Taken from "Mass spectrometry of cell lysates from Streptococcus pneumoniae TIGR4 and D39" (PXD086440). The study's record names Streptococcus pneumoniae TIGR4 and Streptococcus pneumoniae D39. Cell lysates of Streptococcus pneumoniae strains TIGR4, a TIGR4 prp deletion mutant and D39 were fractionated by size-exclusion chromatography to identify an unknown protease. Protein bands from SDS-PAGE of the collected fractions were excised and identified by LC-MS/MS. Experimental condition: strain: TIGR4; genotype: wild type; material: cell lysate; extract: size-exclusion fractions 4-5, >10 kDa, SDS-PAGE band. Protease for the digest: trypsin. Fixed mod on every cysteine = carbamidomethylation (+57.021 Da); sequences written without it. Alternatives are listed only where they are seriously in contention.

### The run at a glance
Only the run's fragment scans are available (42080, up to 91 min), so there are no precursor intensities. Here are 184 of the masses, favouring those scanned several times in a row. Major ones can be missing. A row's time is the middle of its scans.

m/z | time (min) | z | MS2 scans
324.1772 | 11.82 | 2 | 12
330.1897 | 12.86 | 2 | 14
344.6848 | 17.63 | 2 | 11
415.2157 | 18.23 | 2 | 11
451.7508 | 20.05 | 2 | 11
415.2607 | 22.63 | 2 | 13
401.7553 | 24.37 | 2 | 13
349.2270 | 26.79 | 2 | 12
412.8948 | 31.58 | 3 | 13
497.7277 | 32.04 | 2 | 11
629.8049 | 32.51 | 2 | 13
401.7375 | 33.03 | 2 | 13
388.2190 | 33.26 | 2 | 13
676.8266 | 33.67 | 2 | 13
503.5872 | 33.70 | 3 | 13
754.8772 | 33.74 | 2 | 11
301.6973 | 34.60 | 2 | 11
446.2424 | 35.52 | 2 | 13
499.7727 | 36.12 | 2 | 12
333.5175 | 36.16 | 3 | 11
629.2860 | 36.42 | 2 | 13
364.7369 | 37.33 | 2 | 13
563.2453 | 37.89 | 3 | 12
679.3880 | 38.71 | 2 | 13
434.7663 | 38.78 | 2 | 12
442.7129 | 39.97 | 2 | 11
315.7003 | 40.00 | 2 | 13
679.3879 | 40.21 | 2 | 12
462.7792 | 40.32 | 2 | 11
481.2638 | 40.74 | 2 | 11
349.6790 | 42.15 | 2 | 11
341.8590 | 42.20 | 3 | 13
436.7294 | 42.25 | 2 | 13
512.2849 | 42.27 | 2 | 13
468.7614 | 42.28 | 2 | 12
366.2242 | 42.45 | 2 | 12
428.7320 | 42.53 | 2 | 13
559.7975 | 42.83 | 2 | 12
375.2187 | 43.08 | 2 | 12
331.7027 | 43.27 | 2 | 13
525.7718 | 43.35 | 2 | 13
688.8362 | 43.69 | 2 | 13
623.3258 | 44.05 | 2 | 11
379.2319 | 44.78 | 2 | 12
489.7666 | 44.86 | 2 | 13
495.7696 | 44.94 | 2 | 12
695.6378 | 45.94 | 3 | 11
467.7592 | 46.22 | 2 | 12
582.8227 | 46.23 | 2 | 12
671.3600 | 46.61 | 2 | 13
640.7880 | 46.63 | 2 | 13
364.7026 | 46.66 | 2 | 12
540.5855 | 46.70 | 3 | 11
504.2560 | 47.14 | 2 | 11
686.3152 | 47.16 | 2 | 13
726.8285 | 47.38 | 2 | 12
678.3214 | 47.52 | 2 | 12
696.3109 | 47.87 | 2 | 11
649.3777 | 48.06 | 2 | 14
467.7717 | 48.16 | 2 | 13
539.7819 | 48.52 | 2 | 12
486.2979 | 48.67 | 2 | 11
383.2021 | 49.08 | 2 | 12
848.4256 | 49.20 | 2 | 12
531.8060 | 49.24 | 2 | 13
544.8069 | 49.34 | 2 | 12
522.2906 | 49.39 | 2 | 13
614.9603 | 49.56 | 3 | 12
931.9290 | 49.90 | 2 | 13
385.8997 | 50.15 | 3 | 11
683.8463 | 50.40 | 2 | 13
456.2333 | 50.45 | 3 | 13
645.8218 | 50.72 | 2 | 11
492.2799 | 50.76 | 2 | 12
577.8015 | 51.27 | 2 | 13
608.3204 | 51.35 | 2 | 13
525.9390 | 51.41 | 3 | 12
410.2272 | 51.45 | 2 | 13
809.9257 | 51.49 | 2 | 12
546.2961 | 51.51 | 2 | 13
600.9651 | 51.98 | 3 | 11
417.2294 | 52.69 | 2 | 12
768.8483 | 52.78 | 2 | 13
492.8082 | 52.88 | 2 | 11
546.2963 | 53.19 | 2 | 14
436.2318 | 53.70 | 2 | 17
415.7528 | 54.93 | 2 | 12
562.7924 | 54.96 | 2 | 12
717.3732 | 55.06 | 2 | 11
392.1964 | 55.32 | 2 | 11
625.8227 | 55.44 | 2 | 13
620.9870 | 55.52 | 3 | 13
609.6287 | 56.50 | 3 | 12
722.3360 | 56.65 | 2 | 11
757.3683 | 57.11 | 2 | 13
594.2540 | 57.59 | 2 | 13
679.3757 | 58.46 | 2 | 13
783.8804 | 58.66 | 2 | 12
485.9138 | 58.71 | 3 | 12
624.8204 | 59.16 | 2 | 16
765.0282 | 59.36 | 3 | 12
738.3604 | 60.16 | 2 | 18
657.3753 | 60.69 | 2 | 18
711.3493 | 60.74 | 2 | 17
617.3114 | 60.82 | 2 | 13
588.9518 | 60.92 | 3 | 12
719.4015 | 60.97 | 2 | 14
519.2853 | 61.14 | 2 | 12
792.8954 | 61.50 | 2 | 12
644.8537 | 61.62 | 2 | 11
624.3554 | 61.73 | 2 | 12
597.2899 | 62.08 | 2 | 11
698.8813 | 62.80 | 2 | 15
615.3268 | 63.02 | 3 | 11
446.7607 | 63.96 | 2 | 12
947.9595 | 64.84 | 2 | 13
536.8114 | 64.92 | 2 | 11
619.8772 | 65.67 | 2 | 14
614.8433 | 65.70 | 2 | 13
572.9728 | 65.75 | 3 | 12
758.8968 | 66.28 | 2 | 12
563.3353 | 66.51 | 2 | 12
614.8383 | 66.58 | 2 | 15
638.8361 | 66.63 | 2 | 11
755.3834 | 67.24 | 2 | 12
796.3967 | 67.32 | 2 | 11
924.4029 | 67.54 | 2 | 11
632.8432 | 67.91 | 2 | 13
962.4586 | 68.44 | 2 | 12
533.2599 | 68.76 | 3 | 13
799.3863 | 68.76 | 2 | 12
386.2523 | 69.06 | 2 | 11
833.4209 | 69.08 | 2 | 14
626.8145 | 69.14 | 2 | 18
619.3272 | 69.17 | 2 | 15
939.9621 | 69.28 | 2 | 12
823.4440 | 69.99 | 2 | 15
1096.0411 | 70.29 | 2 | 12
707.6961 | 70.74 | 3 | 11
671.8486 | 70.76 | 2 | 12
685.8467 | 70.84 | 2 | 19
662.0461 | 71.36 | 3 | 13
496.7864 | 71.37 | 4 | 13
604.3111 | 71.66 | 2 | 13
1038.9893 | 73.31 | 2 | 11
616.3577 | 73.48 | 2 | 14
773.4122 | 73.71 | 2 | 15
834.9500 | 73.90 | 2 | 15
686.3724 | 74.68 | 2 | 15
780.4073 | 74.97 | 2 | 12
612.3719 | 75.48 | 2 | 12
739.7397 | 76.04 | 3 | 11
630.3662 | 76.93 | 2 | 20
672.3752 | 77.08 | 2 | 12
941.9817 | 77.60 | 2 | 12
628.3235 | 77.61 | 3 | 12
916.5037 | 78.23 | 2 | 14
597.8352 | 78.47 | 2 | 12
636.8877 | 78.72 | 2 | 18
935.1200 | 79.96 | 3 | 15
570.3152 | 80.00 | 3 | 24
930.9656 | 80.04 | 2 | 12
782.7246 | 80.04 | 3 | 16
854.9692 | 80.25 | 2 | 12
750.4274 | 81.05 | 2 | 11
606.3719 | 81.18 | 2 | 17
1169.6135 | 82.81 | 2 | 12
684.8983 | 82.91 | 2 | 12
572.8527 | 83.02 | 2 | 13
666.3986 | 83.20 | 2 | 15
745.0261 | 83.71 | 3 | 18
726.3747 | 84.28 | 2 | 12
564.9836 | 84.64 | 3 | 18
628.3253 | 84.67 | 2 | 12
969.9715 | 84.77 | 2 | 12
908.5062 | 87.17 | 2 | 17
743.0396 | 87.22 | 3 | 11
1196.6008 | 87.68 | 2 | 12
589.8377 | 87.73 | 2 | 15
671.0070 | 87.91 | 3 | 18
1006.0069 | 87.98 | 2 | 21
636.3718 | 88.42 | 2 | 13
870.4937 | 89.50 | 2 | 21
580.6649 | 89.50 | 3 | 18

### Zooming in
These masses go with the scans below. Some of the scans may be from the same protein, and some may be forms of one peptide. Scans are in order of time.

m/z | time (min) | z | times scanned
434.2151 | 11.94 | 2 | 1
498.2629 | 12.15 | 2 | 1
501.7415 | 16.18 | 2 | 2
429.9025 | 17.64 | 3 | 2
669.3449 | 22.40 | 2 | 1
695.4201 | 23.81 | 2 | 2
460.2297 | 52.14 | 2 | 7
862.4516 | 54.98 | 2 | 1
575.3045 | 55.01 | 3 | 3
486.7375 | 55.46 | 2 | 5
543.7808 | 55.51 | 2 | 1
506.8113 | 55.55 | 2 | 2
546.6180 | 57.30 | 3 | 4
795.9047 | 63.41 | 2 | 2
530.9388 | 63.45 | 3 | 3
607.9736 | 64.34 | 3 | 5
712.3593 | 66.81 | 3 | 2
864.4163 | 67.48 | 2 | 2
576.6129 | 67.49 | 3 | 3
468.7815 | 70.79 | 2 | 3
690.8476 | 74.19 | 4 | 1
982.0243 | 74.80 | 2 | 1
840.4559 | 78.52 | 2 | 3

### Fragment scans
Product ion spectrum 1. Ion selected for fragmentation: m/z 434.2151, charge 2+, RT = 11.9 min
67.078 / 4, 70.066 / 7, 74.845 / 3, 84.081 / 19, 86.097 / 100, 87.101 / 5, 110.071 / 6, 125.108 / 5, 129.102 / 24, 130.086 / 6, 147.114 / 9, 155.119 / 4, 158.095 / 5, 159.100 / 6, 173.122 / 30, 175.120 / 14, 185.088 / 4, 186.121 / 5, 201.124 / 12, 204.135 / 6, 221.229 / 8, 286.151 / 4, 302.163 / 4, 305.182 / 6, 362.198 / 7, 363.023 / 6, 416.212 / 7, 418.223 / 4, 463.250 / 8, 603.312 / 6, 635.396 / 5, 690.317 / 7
Identified fragments:
* 86.097 = Imm-L/I
* 129.102 = y1-H2O
* 84.081 = Imm-K-NH3
* 201.124 = b2
* 147.114 = y1
* 463.250 = y5
* 362.198 = y4
* 130.086 = y1-NH3
* 603.312 = y7-CH4SO
* 305.182 = y3
* 204.135 = y2
* 87.101 = Imm-L/I M+1
Peptide matches:
* LSGM(+15.99)TGTGK [high]
* ISGM(+15.99)TGTGK [very low]
These differ only by I and L, which have the same mass.
Source protein: Protein translocase subunit SecA 1 (secA1, Q97PD6) (or a close relative)

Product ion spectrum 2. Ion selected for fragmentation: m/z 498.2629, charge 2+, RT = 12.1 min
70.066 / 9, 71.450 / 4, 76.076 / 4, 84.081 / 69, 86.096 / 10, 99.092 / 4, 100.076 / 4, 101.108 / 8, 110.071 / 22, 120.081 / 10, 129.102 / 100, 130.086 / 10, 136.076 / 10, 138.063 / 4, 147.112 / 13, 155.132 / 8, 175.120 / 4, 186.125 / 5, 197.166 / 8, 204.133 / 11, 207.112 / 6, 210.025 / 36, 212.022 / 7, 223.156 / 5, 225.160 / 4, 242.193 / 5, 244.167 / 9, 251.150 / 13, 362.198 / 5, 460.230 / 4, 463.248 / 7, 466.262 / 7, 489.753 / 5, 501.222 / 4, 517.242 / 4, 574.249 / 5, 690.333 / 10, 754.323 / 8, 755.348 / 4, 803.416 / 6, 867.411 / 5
Against scan 1, the neutral mass is about 128.10 Da heavier. The peaks in common include scan 1's y1, y2, y4 and y5.
Identified fragments:
* 129.102 = y1-H2O
* 84.081 = Imm-K-NH3
* 147.112 = y1
* 204.133 = y2
* 130.086 = y1-NH3
* 690.333 = y8-CH4SO
* 86.096 = Imm-L/I
* 101.108 = a1
* 463.248 = y5
* 466.262 = p-CH4SO^2+
* 803.416 = y9-CH4SO
* 362.198 = y4
* 867.411 = y9
* 489.753 = p-NH3^2+
* 225.160 = b2-NH3
Peptide matches:
* KLSGM(+15.99)TGTGK [high]
* KISGM(+15.99)TGTGK [very low]
These differ only by I and L, which have the same mass.
Source protein: Protein translocase subunit SecA 1 (secA1, Q97PD6) (or a close relative)

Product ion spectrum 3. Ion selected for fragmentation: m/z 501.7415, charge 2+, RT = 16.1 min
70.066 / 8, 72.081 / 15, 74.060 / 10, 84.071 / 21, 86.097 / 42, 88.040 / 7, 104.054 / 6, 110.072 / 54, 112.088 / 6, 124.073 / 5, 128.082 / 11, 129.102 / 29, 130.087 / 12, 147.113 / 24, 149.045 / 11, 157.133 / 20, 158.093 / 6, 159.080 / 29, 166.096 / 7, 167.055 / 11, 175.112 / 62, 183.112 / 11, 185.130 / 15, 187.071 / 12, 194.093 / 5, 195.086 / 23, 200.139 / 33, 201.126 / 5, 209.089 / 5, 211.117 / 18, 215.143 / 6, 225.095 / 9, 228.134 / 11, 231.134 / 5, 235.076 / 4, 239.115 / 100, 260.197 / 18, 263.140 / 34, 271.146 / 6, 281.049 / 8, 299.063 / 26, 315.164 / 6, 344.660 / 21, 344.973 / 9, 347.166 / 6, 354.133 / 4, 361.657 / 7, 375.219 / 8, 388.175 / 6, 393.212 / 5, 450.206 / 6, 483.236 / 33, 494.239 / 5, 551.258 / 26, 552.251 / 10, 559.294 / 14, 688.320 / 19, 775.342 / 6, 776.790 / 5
Identified fragments:
* 110.072 = Imm-H
* 86.097 = Imm-L/I
* 200.139 = a2
* 551.258 = y5
* 344.660 = y6^2+
* 688.320 = y6
* 228.134 = b2
* 88.040 = Imm-D
* 347.166 = y3
* 158.093 = y1-NH3
* 112.088 = Imm-R-NH3
* 775.342 = y7
* 315.164 = b3
* 388.175 = y7^2+
* 494.239 = y4
Peptide matches:
* NLSHGFGDR [very high]
Source protein: ABC transporter, ATP-binding protein (SPD_0671, A0A0H2ZN36)

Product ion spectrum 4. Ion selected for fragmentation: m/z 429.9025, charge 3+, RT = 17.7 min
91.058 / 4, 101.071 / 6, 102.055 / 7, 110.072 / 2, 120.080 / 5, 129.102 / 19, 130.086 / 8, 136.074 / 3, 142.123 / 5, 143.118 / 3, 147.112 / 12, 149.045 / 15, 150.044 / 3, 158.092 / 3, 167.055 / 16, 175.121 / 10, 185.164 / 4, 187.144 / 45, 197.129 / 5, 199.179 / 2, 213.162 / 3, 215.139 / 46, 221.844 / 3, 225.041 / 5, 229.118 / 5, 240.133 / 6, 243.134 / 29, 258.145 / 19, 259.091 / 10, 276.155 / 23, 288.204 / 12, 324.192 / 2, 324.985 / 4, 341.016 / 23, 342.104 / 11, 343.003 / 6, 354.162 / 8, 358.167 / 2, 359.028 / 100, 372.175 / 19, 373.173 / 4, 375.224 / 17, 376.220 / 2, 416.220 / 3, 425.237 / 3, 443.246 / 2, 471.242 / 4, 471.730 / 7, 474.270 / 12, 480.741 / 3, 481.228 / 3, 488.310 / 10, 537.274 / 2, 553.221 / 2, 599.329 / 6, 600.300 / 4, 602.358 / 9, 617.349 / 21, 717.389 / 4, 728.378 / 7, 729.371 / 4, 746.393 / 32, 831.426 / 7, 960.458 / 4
Identified fragments:
* 215.139 = b2
* 187.144 = a2
* 474.270 = y4
* 288.204 = y2
* 175.121 = y1
* 602.358 = y5
* 102.055 = Imm-E
* 831.426 = y7
* 471.730 = y8-H2O^2+
* 197.129 = b2-H2O
* 960.458 = y8
* 717.389 = y6
* 416.220 = y7^2+
* 480.741 = y8^2+
* 158.092 = y1-NH3
* 537.274 = y9^2+
Peptide matches:
* TIIENDKGEIR [very high]
Source protein: Protein translocase subunit SecA 1 (secA1, Q97PD6) (or a close relative)

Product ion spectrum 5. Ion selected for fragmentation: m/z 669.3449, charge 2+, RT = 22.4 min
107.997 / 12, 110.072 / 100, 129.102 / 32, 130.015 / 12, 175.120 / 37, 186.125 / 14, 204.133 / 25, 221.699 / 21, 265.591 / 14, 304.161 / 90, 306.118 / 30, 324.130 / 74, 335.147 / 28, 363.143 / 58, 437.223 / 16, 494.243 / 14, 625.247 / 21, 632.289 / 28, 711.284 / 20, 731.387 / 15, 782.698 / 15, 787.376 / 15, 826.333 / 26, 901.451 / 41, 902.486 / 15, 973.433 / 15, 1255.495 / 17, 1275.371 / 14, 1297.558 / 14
Identified fragments:
* 110.072 = Imm-H
* 324.130 = b3
* 129.102 = y1-H2O
* 306.118 = b3-H2O
* 632.289 = y7
* 204.133 = y2
* 437.223 = b4
* 494.243 = b5
* 186.125 = y2-H2O
Peptide matches:
* GEHIGLVGANGEGK [high]
Source protein: ABC transporter, ATP-binding protein (SPD_0671, A0A0H2ZN36)

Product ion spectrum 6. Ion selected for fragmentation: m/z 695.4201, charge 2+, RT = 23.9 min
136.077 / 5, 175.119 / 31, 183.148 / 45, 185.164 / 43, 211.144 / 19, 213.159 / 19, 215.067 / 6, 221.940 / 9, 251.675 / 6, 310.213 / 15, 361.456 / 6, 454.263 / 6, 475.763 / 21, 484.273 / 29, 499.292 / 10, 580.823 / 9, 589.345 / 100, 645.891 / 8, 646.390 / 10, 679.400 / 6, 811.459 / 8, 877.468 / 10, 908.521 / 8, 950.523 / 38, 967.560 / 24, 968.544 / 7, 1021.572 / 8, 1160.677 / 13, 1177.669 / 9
Identified fragments:
* 589.345 = y10^2+
* 183.148 = int IP-CO
* 185.164 = a2
* 950.523 = y8-NH3
* 175.119 = y1
* 484.273 = y8^2+
* 967.560 = y8
* 475.763 = y8-NH3^2+
* 211.144 = int IP
* 213.159 = b2
* 310.213 = b3
* 1160.677 = y10-NH3
* 646.390 = y11^2+ M+1
* 499.292 = y4
* 580.823 = y10-NH3^2+
* 1177.669 = y10
* 645.891 = y11^2+
Peptide matches:
* VIPIPTNRPVQR [very high]
Source protein: Protein translocase subunit SecA 1 (secA1, Q97PD6) (or a close relative)

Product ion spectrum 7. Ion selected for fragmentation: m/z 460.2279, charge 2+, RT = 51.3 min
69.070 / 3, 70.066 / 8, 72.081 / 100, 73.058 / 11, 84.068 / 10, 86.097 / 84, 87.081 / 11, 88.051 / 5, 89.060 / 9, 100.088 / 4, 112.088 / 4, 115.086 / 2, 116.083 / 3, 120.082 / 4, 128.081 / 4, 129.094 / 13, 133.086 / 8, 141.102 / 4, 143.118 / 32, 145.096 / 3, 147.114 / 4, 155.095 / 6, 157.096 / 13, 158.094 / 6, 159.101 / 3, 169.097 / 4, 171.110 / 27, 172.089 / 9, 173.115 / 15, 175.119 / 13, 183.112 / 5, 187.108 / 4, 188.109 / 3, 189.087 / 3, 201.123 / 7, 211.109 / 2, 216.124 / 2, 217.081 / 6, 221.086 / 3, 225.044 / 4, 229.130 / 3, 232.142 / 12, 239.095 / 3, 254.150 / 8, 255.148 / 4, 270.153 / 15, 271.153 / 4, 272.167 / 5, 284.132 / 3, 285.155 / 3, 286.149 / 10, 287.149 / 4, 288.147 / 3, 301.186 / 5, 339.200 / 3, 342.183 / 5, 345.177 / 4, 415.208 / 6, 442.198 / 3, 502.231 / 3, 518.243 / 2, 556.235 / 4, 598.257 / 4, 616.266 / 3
Identified fragments: none
Peptide matches: not identified

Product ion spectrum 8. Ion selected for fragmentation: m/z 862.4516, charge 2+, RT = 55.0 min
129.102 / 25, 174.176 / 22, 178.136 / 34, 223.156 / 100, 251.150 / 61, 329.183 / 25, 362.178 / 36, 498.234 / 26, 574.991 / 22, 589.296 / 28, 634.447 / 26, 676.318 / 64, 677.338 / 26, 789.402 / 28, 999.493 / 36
Identified fragments:
* 223.156 = a2
* 676.318 = y7
* 251.150 = b2
* 999.493 = y10-NH3
* 362.178 = b3-H2O
* 589.296 = y6
* 789.402 = y8
* 129.102 = y1-H2O
* 329.183 = y3-NH3
Peptide matches:
* HIESQIQVLSGGEQAK [high]
Source protein: ABC transporter, ATP-binding protein (SPD_0671, A0A0H2ZN36)

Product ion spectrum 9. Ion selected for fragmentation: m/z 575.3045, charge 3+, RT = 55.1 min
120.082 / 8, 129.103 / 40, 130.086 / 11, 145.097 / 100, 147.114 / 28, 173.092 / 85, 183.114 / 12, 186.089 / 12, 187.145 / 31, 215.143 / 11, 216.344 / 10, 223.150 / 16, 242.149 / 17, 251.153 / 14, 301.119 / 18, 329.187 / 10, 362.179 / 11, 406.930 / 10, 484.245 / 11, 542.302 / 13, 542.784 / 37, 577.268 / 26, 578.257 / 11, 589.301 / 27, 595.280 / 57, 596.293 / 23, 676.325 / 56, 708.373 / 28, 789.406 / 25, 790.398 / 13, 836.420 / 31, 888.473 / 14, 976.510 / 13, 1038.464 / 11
Same neutral mass as scan 8, at another charge and at about the same time. The peaks in common include scan 8's b2, y6, y7 and y8.
Identified fragments:
* 595.280 = b5
* 676.325 = y7
* 129.103 = y1-H2O
* 836.420 = b7
* 708.373 = b6
* 147.114 = y1
* 589.301 = y6
* 577.268 = b5-H2O
* 789.406 = y8
* 242.149 = int QI
* 888.473 = y9
* 251.153 = b2
* 130.086 = y1-NH3
* 578.257 = b5-NH3
* 362.179 = b3-H2O
* 329.187 = y3-NH3
Peptide matches:
* HIESQIQVLSGGEQAK [very high]
Source protein: ABC transporter, ATP-binding protein (SPD_0671, A0A0H2ZN36)

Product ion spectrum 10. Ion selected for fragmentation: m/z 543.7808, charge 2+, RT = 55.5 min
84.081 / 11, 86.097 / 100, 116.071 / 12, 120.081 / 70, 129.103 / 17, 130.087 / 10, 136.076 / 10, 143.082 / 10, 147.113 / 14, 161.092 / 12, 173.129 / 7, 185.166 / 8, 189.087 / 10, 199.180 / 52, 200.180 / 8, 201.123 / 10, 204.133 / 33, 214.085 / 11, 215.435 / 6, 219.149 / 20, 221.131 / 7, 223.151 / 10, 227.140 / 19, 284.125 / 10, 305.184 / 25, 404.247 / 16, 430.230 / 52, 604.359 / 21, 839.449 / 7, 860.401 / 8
Identified fragments:
* 86.097 = Imm-L/I
* 120.081 = Imm-F
* 204.133 = y2
* 305.184 = y3
* 604.359 = y6
* 129.103 = y1-H2O
* 404.247 = y4
* 147.113 = y1
* 161.092 = a2
* 84.081 = Imm-K-NH3
* 201.123 = int SI
* 189.087 = b2
* 130.087 = y1-NH3
* 173.129 = int SI-CO
Peptide matches:
* STFM(+15.99)SIVTGK [very high]
Source protein: ABC transporter, ATP-binding protein (SPD_0671, A0A0H2ZN36)

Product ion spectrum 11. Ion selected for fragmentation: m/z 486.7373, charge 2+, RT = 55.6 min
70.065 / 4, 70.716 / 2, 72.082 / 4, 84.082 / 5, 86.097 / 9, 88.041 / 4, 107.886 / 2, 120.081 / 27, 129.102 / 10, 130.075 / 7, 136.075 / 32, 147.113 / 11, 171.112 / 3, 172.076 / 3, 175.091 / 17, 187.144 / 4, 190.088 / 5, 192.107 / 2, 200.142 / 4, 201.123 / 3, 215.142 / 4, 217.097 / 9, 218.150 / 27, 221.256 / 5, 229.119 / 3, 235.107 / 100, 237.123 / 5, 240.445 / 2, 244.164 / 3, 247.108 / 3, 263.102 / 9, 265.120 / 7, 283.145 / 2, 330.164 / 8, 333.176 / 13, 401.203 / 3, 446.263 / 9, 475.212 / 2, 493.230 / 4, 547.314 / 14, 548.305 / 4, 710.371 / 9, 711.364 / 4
Identified fragments:
* 235.107 = a2
* 136.075 = Imm-Y
* 218.150 = y2
* 120.081 = Imm-F
* 547.314 = y5
* 333.176 = y3
* 147.113 = y1
* 129.102 = y1-H2O
* 263.102 = b2
* 710.371 = y6
* 446.263 = y4
* 86.097 = Imm-L/I
* 330.164 = int TLD
* 265.120 = int YT
* 237.123 = int YT-CO
* 84.082 = Imm-K-NH3
* 493.230 = int YTLD
* 88.041 = a1
* 247.108 = int YT-H2O
* 401.203 = int TLDA
* 201.123 = y2-NH3
* 229.119 = int LD
Peptide matches:
* DFYTLDAK [very high]
Source protein: ABC transporter, ATP-binding protein (SPD_0671, A0A0H2ZN36)

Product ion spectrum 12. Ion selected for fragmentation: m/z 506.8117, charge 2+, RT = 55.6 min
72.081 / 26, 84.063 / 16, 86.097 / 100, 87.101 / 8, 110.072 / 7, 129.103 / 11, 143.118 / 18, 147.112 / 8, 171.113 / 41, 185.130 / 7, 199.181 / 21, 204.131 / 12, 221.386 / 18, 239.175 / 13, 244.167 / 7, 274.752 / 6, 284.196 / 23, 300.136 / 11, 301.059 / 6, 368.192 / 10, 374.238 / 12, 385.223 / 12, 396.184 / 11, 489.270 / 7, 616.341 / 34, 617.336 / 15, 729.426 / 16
Identified fragments:
* 86.097 = Imm-L/I
* 171.113 = b2
* 616.341 = y7
* 72.081 = Imm-V
* 284.196 = b3
* 143.118 = a2
* 729.426 = y8
* 204.131 = y2
* 374.238 = y4
* 129.103 = y1-H2O
* 147.112 = y1
* 87.101 = Imm-L/I M+1
* 185.130 = int AI
Peptide matches:
* VAIIGANGIGK [very high]
Source protein: ABC transporter, ATP-binding protein (SPD_0671, A0A0H2ZN36)

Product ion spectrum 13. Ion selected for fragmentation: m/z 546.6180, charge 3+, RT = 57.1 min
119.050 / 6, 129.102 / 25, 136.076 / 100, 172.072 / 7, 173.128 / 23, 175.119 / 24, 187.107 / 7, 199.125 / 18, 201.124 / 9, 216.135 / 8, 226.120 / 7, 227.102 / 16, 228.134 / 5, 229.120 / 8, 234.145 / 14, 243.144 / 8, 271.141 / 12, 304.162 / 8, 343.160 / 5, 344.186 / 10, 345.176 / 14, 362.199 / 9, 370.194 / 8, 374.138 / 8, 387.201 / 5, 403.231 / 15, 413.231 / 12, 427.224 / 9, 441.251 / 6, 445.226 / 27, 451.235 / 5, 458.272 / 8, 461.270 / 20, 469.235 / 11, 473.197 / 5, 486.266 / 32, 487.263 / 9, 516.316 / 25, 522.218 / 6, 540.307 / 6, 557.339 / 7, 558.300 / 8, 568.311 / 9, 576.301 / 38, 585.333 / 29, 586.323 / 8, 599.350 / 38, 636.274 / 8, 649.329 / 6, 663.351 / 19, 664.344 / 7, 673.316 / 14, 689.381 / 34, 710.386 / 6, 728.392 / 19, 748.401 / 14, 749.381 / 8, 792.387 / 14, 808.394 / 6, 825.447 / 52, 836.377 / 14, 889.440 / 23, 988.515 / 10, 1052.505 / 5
Identified fragments:
* 136.076 = Imm-Y
* 576.301 = y5
* 689.381 = y6
* 129.102 = y1-H2O
* 173.128 = a2
* 461.270 = y4
* 673.316 = b6
* 836.377 = b7
* 234.145 = y2
* 345.176 = y3-NH3
* 201.124 = b2
* 362.199 = y3
* 216.135 = y2-H2O
* 522.218 = int KDDY
* 343.160 = int DVQ
* 473.197 = int NKDD
Peptide matches:
* SLNKDDYIIDVQSK [very high]
Source protein: Protein translocase subunit SecA 1 (secA1, Q97PD6) (or a close relative)
Likely also present: SKGNVVYPEM(+15.99)LVER, charge 3, m/z 546.28; its peaks: y1 175.119, y2 304.162, b4 387.201, y3 403.231, b5 486.266, y4 516.316, b6 585.333, y5 663.351, b7 748.401, y6 792.387, y7 889.440, y8 1052.505

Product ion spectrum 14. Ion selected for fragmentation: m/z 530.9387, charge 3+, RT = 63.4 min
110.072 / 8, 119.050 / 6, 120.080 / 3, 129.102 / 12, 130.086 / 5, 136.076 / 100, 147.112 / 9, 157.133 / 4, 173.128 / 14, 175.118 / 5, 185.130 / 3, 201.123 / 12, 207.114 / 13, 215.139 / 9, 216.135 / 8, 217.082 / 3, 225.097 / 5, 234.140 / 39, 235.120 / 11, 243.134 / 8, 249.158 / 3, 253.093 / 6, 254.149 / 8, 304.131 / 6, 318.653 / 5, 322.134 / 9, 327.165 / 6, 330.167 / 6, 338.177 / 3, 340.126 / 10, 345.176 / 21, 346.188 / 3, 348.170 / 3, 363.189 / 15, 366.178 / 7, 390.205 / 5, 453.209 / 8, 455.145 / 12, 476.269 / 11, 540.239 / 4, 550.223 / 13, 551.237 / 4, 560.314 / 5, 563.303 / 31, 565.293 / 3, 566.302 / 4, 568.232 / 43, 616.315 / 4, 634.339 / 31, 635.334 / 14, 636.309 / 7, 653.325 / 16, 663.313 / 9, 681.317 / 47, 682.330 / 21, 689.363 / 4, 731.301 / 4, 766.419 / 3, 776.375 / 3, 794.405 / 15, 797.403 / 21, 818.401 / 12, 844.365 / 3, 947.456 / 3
Identified fragments:
* 136.076 = Imm-Y
* 681.317 = b6
* 568.232 = b5
* 634.339 = y6
* 563.303 = y5
* 345.176 = y3-H2O
* 797.403 = y7
* 653.325 = a6
* 794.405 = b7
* 363.189 = y3
* 550.223 = b5-H2O
* 129.102 = y1-H2O
* 201.123 = a2
* 476.269 = y4
* 340.126 = int DHS
* 147.112 = y1
* 215.139 = int IE-CO
* 663.313 = b6-H2O
* 243.134 = int IE
* 110.072 = Imm-H
* 216.135 = y2-H2O
* 453.209 = b4
* 366.178 = b3
* 253.093 = int DH
* 330.167 = int SIE
* 390.205 = y7-H2O^2+
* 130.086 = y1-NH3
* 225.097 = int HS
* 540.239 = a5
* 338.177 = a3
* 348.170 = b3-H2O
* 217.082 = int ES
Peptide matches:
* IDHSDLLYASIESK [very high]
Source protein: Protein translocase subunit SecA 1 (secA1, Q97PD6) (or a close relative)

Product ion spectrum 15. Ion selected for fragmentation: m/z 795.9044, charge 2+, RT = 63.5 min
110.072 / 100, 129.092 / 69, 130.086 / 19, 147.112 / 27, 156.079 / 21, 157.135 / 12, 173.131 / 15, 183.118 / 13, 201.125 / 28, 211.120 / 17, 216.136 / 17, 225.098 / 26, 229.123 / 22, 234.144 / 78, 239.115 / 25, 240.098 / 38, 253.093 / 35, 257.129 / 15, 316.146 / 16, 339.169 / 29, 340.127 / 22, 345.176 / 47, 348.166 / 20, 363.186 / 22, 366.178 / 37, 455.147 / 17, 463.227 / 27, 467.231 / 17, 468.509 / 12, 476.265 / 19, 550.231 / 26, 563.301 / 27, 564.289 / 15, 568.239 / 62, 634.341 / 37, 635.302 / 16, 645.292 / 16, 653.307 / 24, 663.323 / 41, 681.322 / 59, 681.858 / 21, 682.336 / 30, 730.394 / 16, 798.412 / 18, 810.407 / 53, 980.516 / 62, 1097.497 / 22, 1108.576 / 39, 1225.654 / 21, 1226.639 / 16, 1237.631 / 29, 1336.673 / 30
Same neutral mass as scan 14, at another charge and at about the same time. Recurring here: that scan's b3, b5, b6, y1, y3, y4, y5 and y6.
Identified fragments:
* 110.072 = Imm-H
* 234.144 = y2
* 568.239 = b5
* 681.322 = b6
* 345.176 = y3-H2O
* 366.178 = b3
* 634.341 = y6
* 253.093 = int DH
* 201.125 = a2
* 147.112 = y1
* 563.301 = y5
* 550.231 = b5-H2O
* 225.098 = int HS
* 363.186 = y3
* 340.127 = int DHS
* 229.123 = b2
* 1225.654 = y11
* 681.858 = y12^2+
* 348.166 = b3-H2O
* 130.086 = y1-NH3
* 476.265 = y4
* 216.136 = y2-H2O
Peptide matches:
* IDHSDLLYASIESK [very high]
Source protein: Protein translocase subunit SecA 1 (secA1, Q97PD6) (or a close relative)

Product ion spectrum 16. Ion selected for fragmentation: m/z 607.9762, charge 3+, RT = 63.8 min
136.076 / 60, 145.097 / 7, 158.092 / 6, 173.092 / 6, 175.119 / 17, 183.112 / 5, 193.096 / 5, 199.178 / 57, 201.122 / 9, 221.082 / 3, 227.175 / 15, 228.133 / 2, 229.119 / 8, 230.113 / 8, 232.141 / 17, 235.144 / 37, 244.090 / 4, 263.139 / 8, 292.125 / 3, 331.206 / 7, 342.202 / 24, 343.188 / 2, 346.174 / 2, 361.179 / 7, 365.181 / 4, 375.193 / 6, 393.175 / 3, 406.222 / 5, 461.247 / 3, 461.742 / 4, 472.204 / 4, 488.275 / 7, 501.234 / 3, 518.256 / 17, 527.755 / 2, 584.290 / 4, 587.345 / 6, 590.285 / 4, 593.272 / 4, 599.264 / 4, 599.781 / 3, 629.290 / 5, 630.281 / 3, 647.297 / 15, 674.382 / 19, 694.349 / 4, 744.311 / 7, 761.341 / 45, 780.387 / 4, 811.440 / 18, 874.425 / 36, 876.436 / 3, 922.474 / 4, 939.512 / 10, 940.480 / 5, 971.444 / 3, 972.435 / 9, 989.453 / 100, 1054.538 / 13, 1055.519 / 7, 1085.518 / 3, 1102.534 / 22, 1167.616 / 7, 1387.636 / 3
Identified fragments:
* 136.076 = Imm-Y
* 235.144 = a2
* 674.382 = y6
* 811.440 = y7
* 175.119 = y1
* 1054.538 = y9
* 939.512 = y8
* 230.113 = int TAG
* 263.139 = b2
* 1167.616 = y10
* 488.275 = y4
* 587.345 = y5
* 375.193 = y3
* 158.092 = y1-NH3
* 406.222 = y7^2+
* 461.742 = y8-NH3^2+
* 780.387 = y14^2+
* 694.349 = y12^2+
* 922.474 = y8-NH3
* 461.247 = y8-H2O^2+
* 393.175 = int TAGY
* 346.174 = b3-H2O
Peptide matches:
* YVTAGYLDQHSVLAER [very high]
Source protein: ABC transporter, ATP-binding protein (SPD_0671, A0A0H2ZN36)

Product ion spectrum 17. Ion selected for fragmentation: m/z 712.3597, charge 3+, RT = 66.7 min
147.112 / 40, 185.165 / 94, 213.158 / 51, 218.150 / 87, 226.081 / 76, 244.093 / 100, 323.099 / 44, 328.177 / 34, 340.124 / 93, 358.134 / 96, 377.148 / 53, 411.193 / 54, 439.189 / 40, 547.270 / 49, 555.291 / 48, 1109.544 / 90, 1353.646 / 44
Identified fragments:
* 244.093 = b2
* 358.134 = b3
* 185.165 = int VL-CO
* 340.124 = b3-H2O
* 1109.544 = y10
* 218.150 = y2
* 226.081 = b2-H2O
* 213.158 = int VL
* 547.270 = y5
* 555.291 = y10^2+
* 1353.646 = y12
* 147.112 = y1
* 439.189 = b4-H2O
Peptide matches:
* ENNVLVLDEPTNHLDVDAK [high]
Source protein: ABC transporter, ATP-binding protein (SPD_0671, A0A0H2ZN36)

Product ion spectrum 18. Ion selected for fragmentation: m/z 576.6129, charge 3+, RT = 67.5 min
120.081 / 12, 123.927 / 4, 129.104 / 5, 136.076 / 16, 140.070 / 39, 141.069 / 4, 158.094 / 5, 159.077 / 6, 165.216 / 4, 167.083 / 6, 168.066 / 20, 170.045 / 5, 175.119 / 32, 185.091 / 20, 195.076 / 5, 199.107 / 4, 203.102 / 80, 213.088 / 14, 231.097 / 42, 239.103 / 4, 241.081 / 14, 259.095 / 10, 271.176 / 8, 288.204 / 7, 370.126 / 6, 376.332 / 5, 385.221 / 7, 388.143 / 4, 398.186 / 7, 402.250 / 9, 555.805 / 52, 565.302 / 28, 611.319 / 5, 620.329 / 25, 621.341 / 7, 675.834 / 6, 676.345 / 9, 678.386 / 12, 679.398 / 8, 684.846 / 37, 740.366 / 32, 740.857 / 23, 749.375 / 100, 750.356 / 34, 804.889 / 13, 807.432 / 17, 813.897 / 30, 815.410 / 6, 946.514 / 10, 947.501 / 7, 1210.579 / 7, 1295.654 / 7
Identified fragments:
* 749.375 = y11^2+
* 203.102 = a2
* 555.805 = y8^2+
* 231.097 = b2
* 684.846 = y10^2+
* 740.366 = y11-H2O^2+
* 175.119 = y1
* 813.897 = y12^2+
* 565.302 = y4
* 620.329 = y9^2+
* 740.857 = y11-NH3^2+
* 807.432 = y6
* 136.076 = Imm-Y
* 213.088 = b2-H2O
* 804.889 = y12-H2O^2+
* 678.386 = y5
* 120.081 = Imm-F
* 946.514 = y7-NH3
* 676.345 = y10-NH3^2+
* 402.250 = y3
* 271.176 = y2-NH3
* 288.204 = y2
* 385.221 = y3-NH3
* 675.834 = y10-H2O^2+
* 158.094 = y1-NH3
* 611.319 = y9-H2O^2+
Peptide matches:
* TEEEEFREIYNIR [very high]
Source protein: Protein translocase subunit SecA 1 (secA1, Q97PD6) (or a close relative)

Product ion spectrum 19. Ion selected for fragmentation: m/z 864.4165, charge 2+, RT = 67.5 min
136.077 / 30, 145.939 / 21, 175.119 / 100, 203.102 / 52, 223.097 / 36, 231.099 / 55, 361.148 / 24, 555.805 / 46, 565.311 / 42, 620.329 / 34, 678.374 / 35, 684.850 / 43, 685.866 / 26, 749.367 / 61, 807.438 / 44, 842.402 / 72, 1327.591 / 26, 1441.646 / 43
The same neutral mass as scan 18, in a different charge state and at about the same time. Recurring here: that scan's b2, y1, y4, y6, y8^2+, y9^2+, y10^2+ and y11^2+.
Identified fragments:
* 175.119 = y1
* 749.367 = y11^2+
* 231.099 = b2
* 203.102 = a2
* 555.805 = y8^2+
* 807.438 = y6
* 684.850 = y10^2+
* 565.311 = y4
* 620.329 = y9^2+
* 136.077 = Imm-Y
Peptide matches:
* TEEEEFREIYNIR [very high]
Source protein: Protein translocase subunit SecA 1 (secA1, Q97PD6) (or a close relative)

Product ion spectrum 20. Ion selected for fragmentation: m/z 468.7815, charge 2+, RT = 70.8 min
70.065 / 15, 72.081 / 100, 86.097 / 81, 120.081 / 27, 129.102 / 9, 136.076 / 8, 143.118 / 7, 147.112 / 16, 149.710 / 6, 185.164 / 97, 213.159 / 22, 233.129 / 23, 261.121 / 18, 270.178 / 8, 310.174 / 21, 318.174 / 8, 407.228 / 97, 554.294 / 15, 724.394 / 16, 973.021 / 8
Identified fragments:
* 72.081 = Imm-V
* 185.164 = a2
* 407.228 = y3
* 86.097 = Imm-L/I
* 120.081 = Imm-F
* 233.129 = int PY-CO
* 213.159 = b2
* 310.174 = y2
* 261.121 = int PY
* 147.112 = y1
* 724.394 = y6
* 70.065 = Imm-P
* 554.294 = y4
* 129.102 = y1-H2O
* 136.076 = Imm-Y
* 270.178 = b3
Peptide matches:
* VLGLFPYK [very high]
Source protein: Protein translocase subunit SecA 1 (secA1, Q97PD6) (or a close relative)

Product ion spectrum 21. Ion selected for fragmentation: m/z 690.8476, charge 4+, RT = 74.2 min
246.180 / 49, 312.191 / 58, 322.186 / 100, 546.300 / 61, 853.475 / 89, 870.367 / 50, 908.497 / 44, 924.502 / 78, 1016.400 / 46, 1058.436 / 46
Identified fragments:
* 853.475 = b9
* 546.300 = y4
* 312.191 = b3
* 246.180 = y2
Peptide matches:
* TPLIVSGANAVETSQLYHM(+15.99)ADHYVK [low]
Source protein: Protein translocase subunit SecA 1 (secA1, Q97PD6) (or a close relative), if the peptide is right

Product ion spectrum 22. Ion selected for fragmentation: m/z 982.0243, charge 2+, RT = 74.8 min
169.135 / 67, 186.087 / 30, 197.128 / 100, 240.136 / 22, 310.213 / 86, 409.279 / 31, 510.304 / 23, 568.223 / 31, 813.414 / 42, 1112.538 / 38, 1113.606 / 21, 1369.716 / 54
Identified fragments:
* 310.213 = int PVL
* 813.414 = y7
* 1112.538 = y10
* 409.279 = int PVLV
* 186.087 = b2
Peptide matches:
* GQPVLVGTVAVETSDYISK [low]
Source protein: Protein translocase subunit SecA 1 (secA1, Q97PD6) (or a close relative), if the peptide is right

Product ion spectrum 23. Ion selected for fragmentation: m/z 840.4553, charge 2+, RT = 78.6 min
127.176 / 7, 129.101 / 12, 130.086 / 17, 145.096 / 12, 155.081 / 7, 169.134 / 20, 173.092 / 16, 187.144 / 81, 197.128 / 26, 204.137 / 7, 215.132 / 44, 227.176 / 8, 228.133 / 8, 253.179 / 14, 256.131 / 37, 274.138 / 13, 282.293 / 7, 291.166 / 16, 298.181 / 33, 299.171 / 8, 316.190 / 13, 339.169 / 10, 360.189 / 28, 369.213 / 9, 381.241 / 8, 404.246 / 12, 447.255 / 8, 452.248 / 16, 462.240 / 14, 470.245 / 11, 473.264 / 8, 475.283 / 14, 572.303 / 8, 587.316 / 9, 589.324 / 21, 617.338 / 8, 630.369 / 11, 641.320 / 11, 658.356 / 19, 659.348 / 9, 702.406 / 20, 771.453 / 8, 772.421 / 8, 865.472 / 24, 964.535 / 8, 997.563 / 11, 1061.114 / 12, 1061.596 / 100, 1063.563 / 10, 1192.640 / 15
Identified fragments:
* 1061.596 = y10
* 187.144 = a2
* 298.181 = b3-H2O
* 360.189 = int PVY
* 197.128 = b2-H2O
* 865.472 = y8
* 589.324 = y6
* 702.406 = y7
* 658.356 = int PVYLNA
* 130.086 = y1-NH3
* 291.166 = y3
* 173.092 = int TA
* 1192.640 = y11
* 475.283 = y5
* 274.138 = y3-NH3
* 316.190 = b3
* 145.096 = int TA-CO
* 404.246 = y4
* 129.101 = y1-H2O
* 369.213 = b4-H2O
* 587.316 = int PVYLN
* 299.171 = int LNA
* 228.133 = int LN
* 572.303 = y6-NH3
* 964.535 = y9
* 155.081 = int TA-H2O
* 204.137 = y2
Peptide matches:
* TLTATMPVYLNALSGK [very high]
Source protein: Protein translocase subunit SecA 1 (secA1, Q97PD6) (or a close relative)

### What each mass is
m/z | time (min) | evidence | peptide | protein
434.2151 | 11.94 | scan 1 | LSGM(+15.99)TGTGK | secA1 (or a close relative)
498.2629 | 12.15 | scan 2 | KLSGM(+15.99)TGTGK | secA1 (or a close relative)
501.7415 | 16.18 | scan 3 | NLSHGFGDR | ABC transporter, ATP-binding protein (A0A0H2ZN36)
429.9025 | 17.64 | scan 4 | TIIENDKGEIR | secA1 (or a close relative)
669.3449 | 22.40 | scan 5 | GEHIGLVGANGEGK | ABC transporter, ATP-binding protein (A0A0H2ZN36)
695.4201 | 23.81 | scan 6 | VIPIPTNRPVQR | secA1 (or a close relative)
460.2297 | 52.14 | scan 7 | not assigned | -
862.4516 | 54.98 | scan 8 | HIESQIQVLSGGEQAK | ABC transporter, ATP-binding protein (A0A0H2ZN36)
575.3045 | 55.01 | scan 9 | HIESQIQVLSGGEQAK | ABC transporter, ATP-binding protein (A0A0H2ZN36)
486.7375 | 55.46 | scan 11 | DFYTLDAK | ABC transporter, ATP-binding protein (A0A0H2ZN36)
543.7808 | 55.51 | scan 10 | STFM(+15.99)SIVTGK | ABC transporter, ATP-binding protein (A0A0H2ZN36)
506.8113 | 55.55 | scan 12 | VAIIGANGIGK | ABC transporter, ATP-binding protein (A0A0H2ZN36)
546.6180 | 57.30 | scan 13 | SLNKDDYIIDVQSK | secA1 (or a close relative)
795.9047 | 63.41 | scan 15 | IDHSDLLYASIESK | secA1 (or a close relative)
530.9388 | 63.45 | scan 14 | IDHSDLLYASIESK | secA1 (or a close relative)
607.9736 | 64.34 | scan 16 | YVTAGYLDQHSVLAER | ABC transporter, ATP-binding protein (A0A0H2ZN36)
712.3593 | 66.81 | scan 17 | ENNVLVLDEPTNHLDVDAK | ABC transporter, ATP-binding protein (A0A0H2ZN36)
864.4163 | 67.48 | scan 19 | TEEEEFREIYNIR | secA1 (or a close relative)
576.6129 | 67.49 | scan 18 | TEEEEFREIYNIR | secA1 (or a close relative)
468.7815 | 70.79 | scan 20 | VLGLFPYK | secA1 (or a close relative)
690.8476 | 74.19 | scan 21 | TPLIVSGANAVETSQLYHM(+15.99)ADHYVK (uncertain) | secA1 (or a close relative), if the peptide is right
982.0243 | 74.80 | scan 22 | GQPVLVGTVAVETSDYISK (uncertain) | secA1 (or a close relative), if the peptide is right
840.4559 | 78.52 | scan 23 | TLTATMPVYLNALSGK | secA1 (or a close relative)

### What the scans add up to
- Scans 1, 2, 4, 6, 13, 14, 15, 18, 19, 20 and 23: 9 peptides of Protein translocase subunit SecA 1 (secA1, Q97PD6). These scans cover residues 7-17, 76-83, 107-122, 244-257 and 367-415 of its 837 residues. Each could also come from a close relative. Scans 21 and 22 may belong here too.
- Scans 3, 5, 8, 9, 10, 11, 12, 16 and 17: 8 peptides of ABC transporter, ATP-binding protein (SPD_0671, A0A0H2ZN36). These scans cover residues 8-16, 29-52, 65-80, 133-140, 352-362, 432-447 and 457-475 of its 513 residues.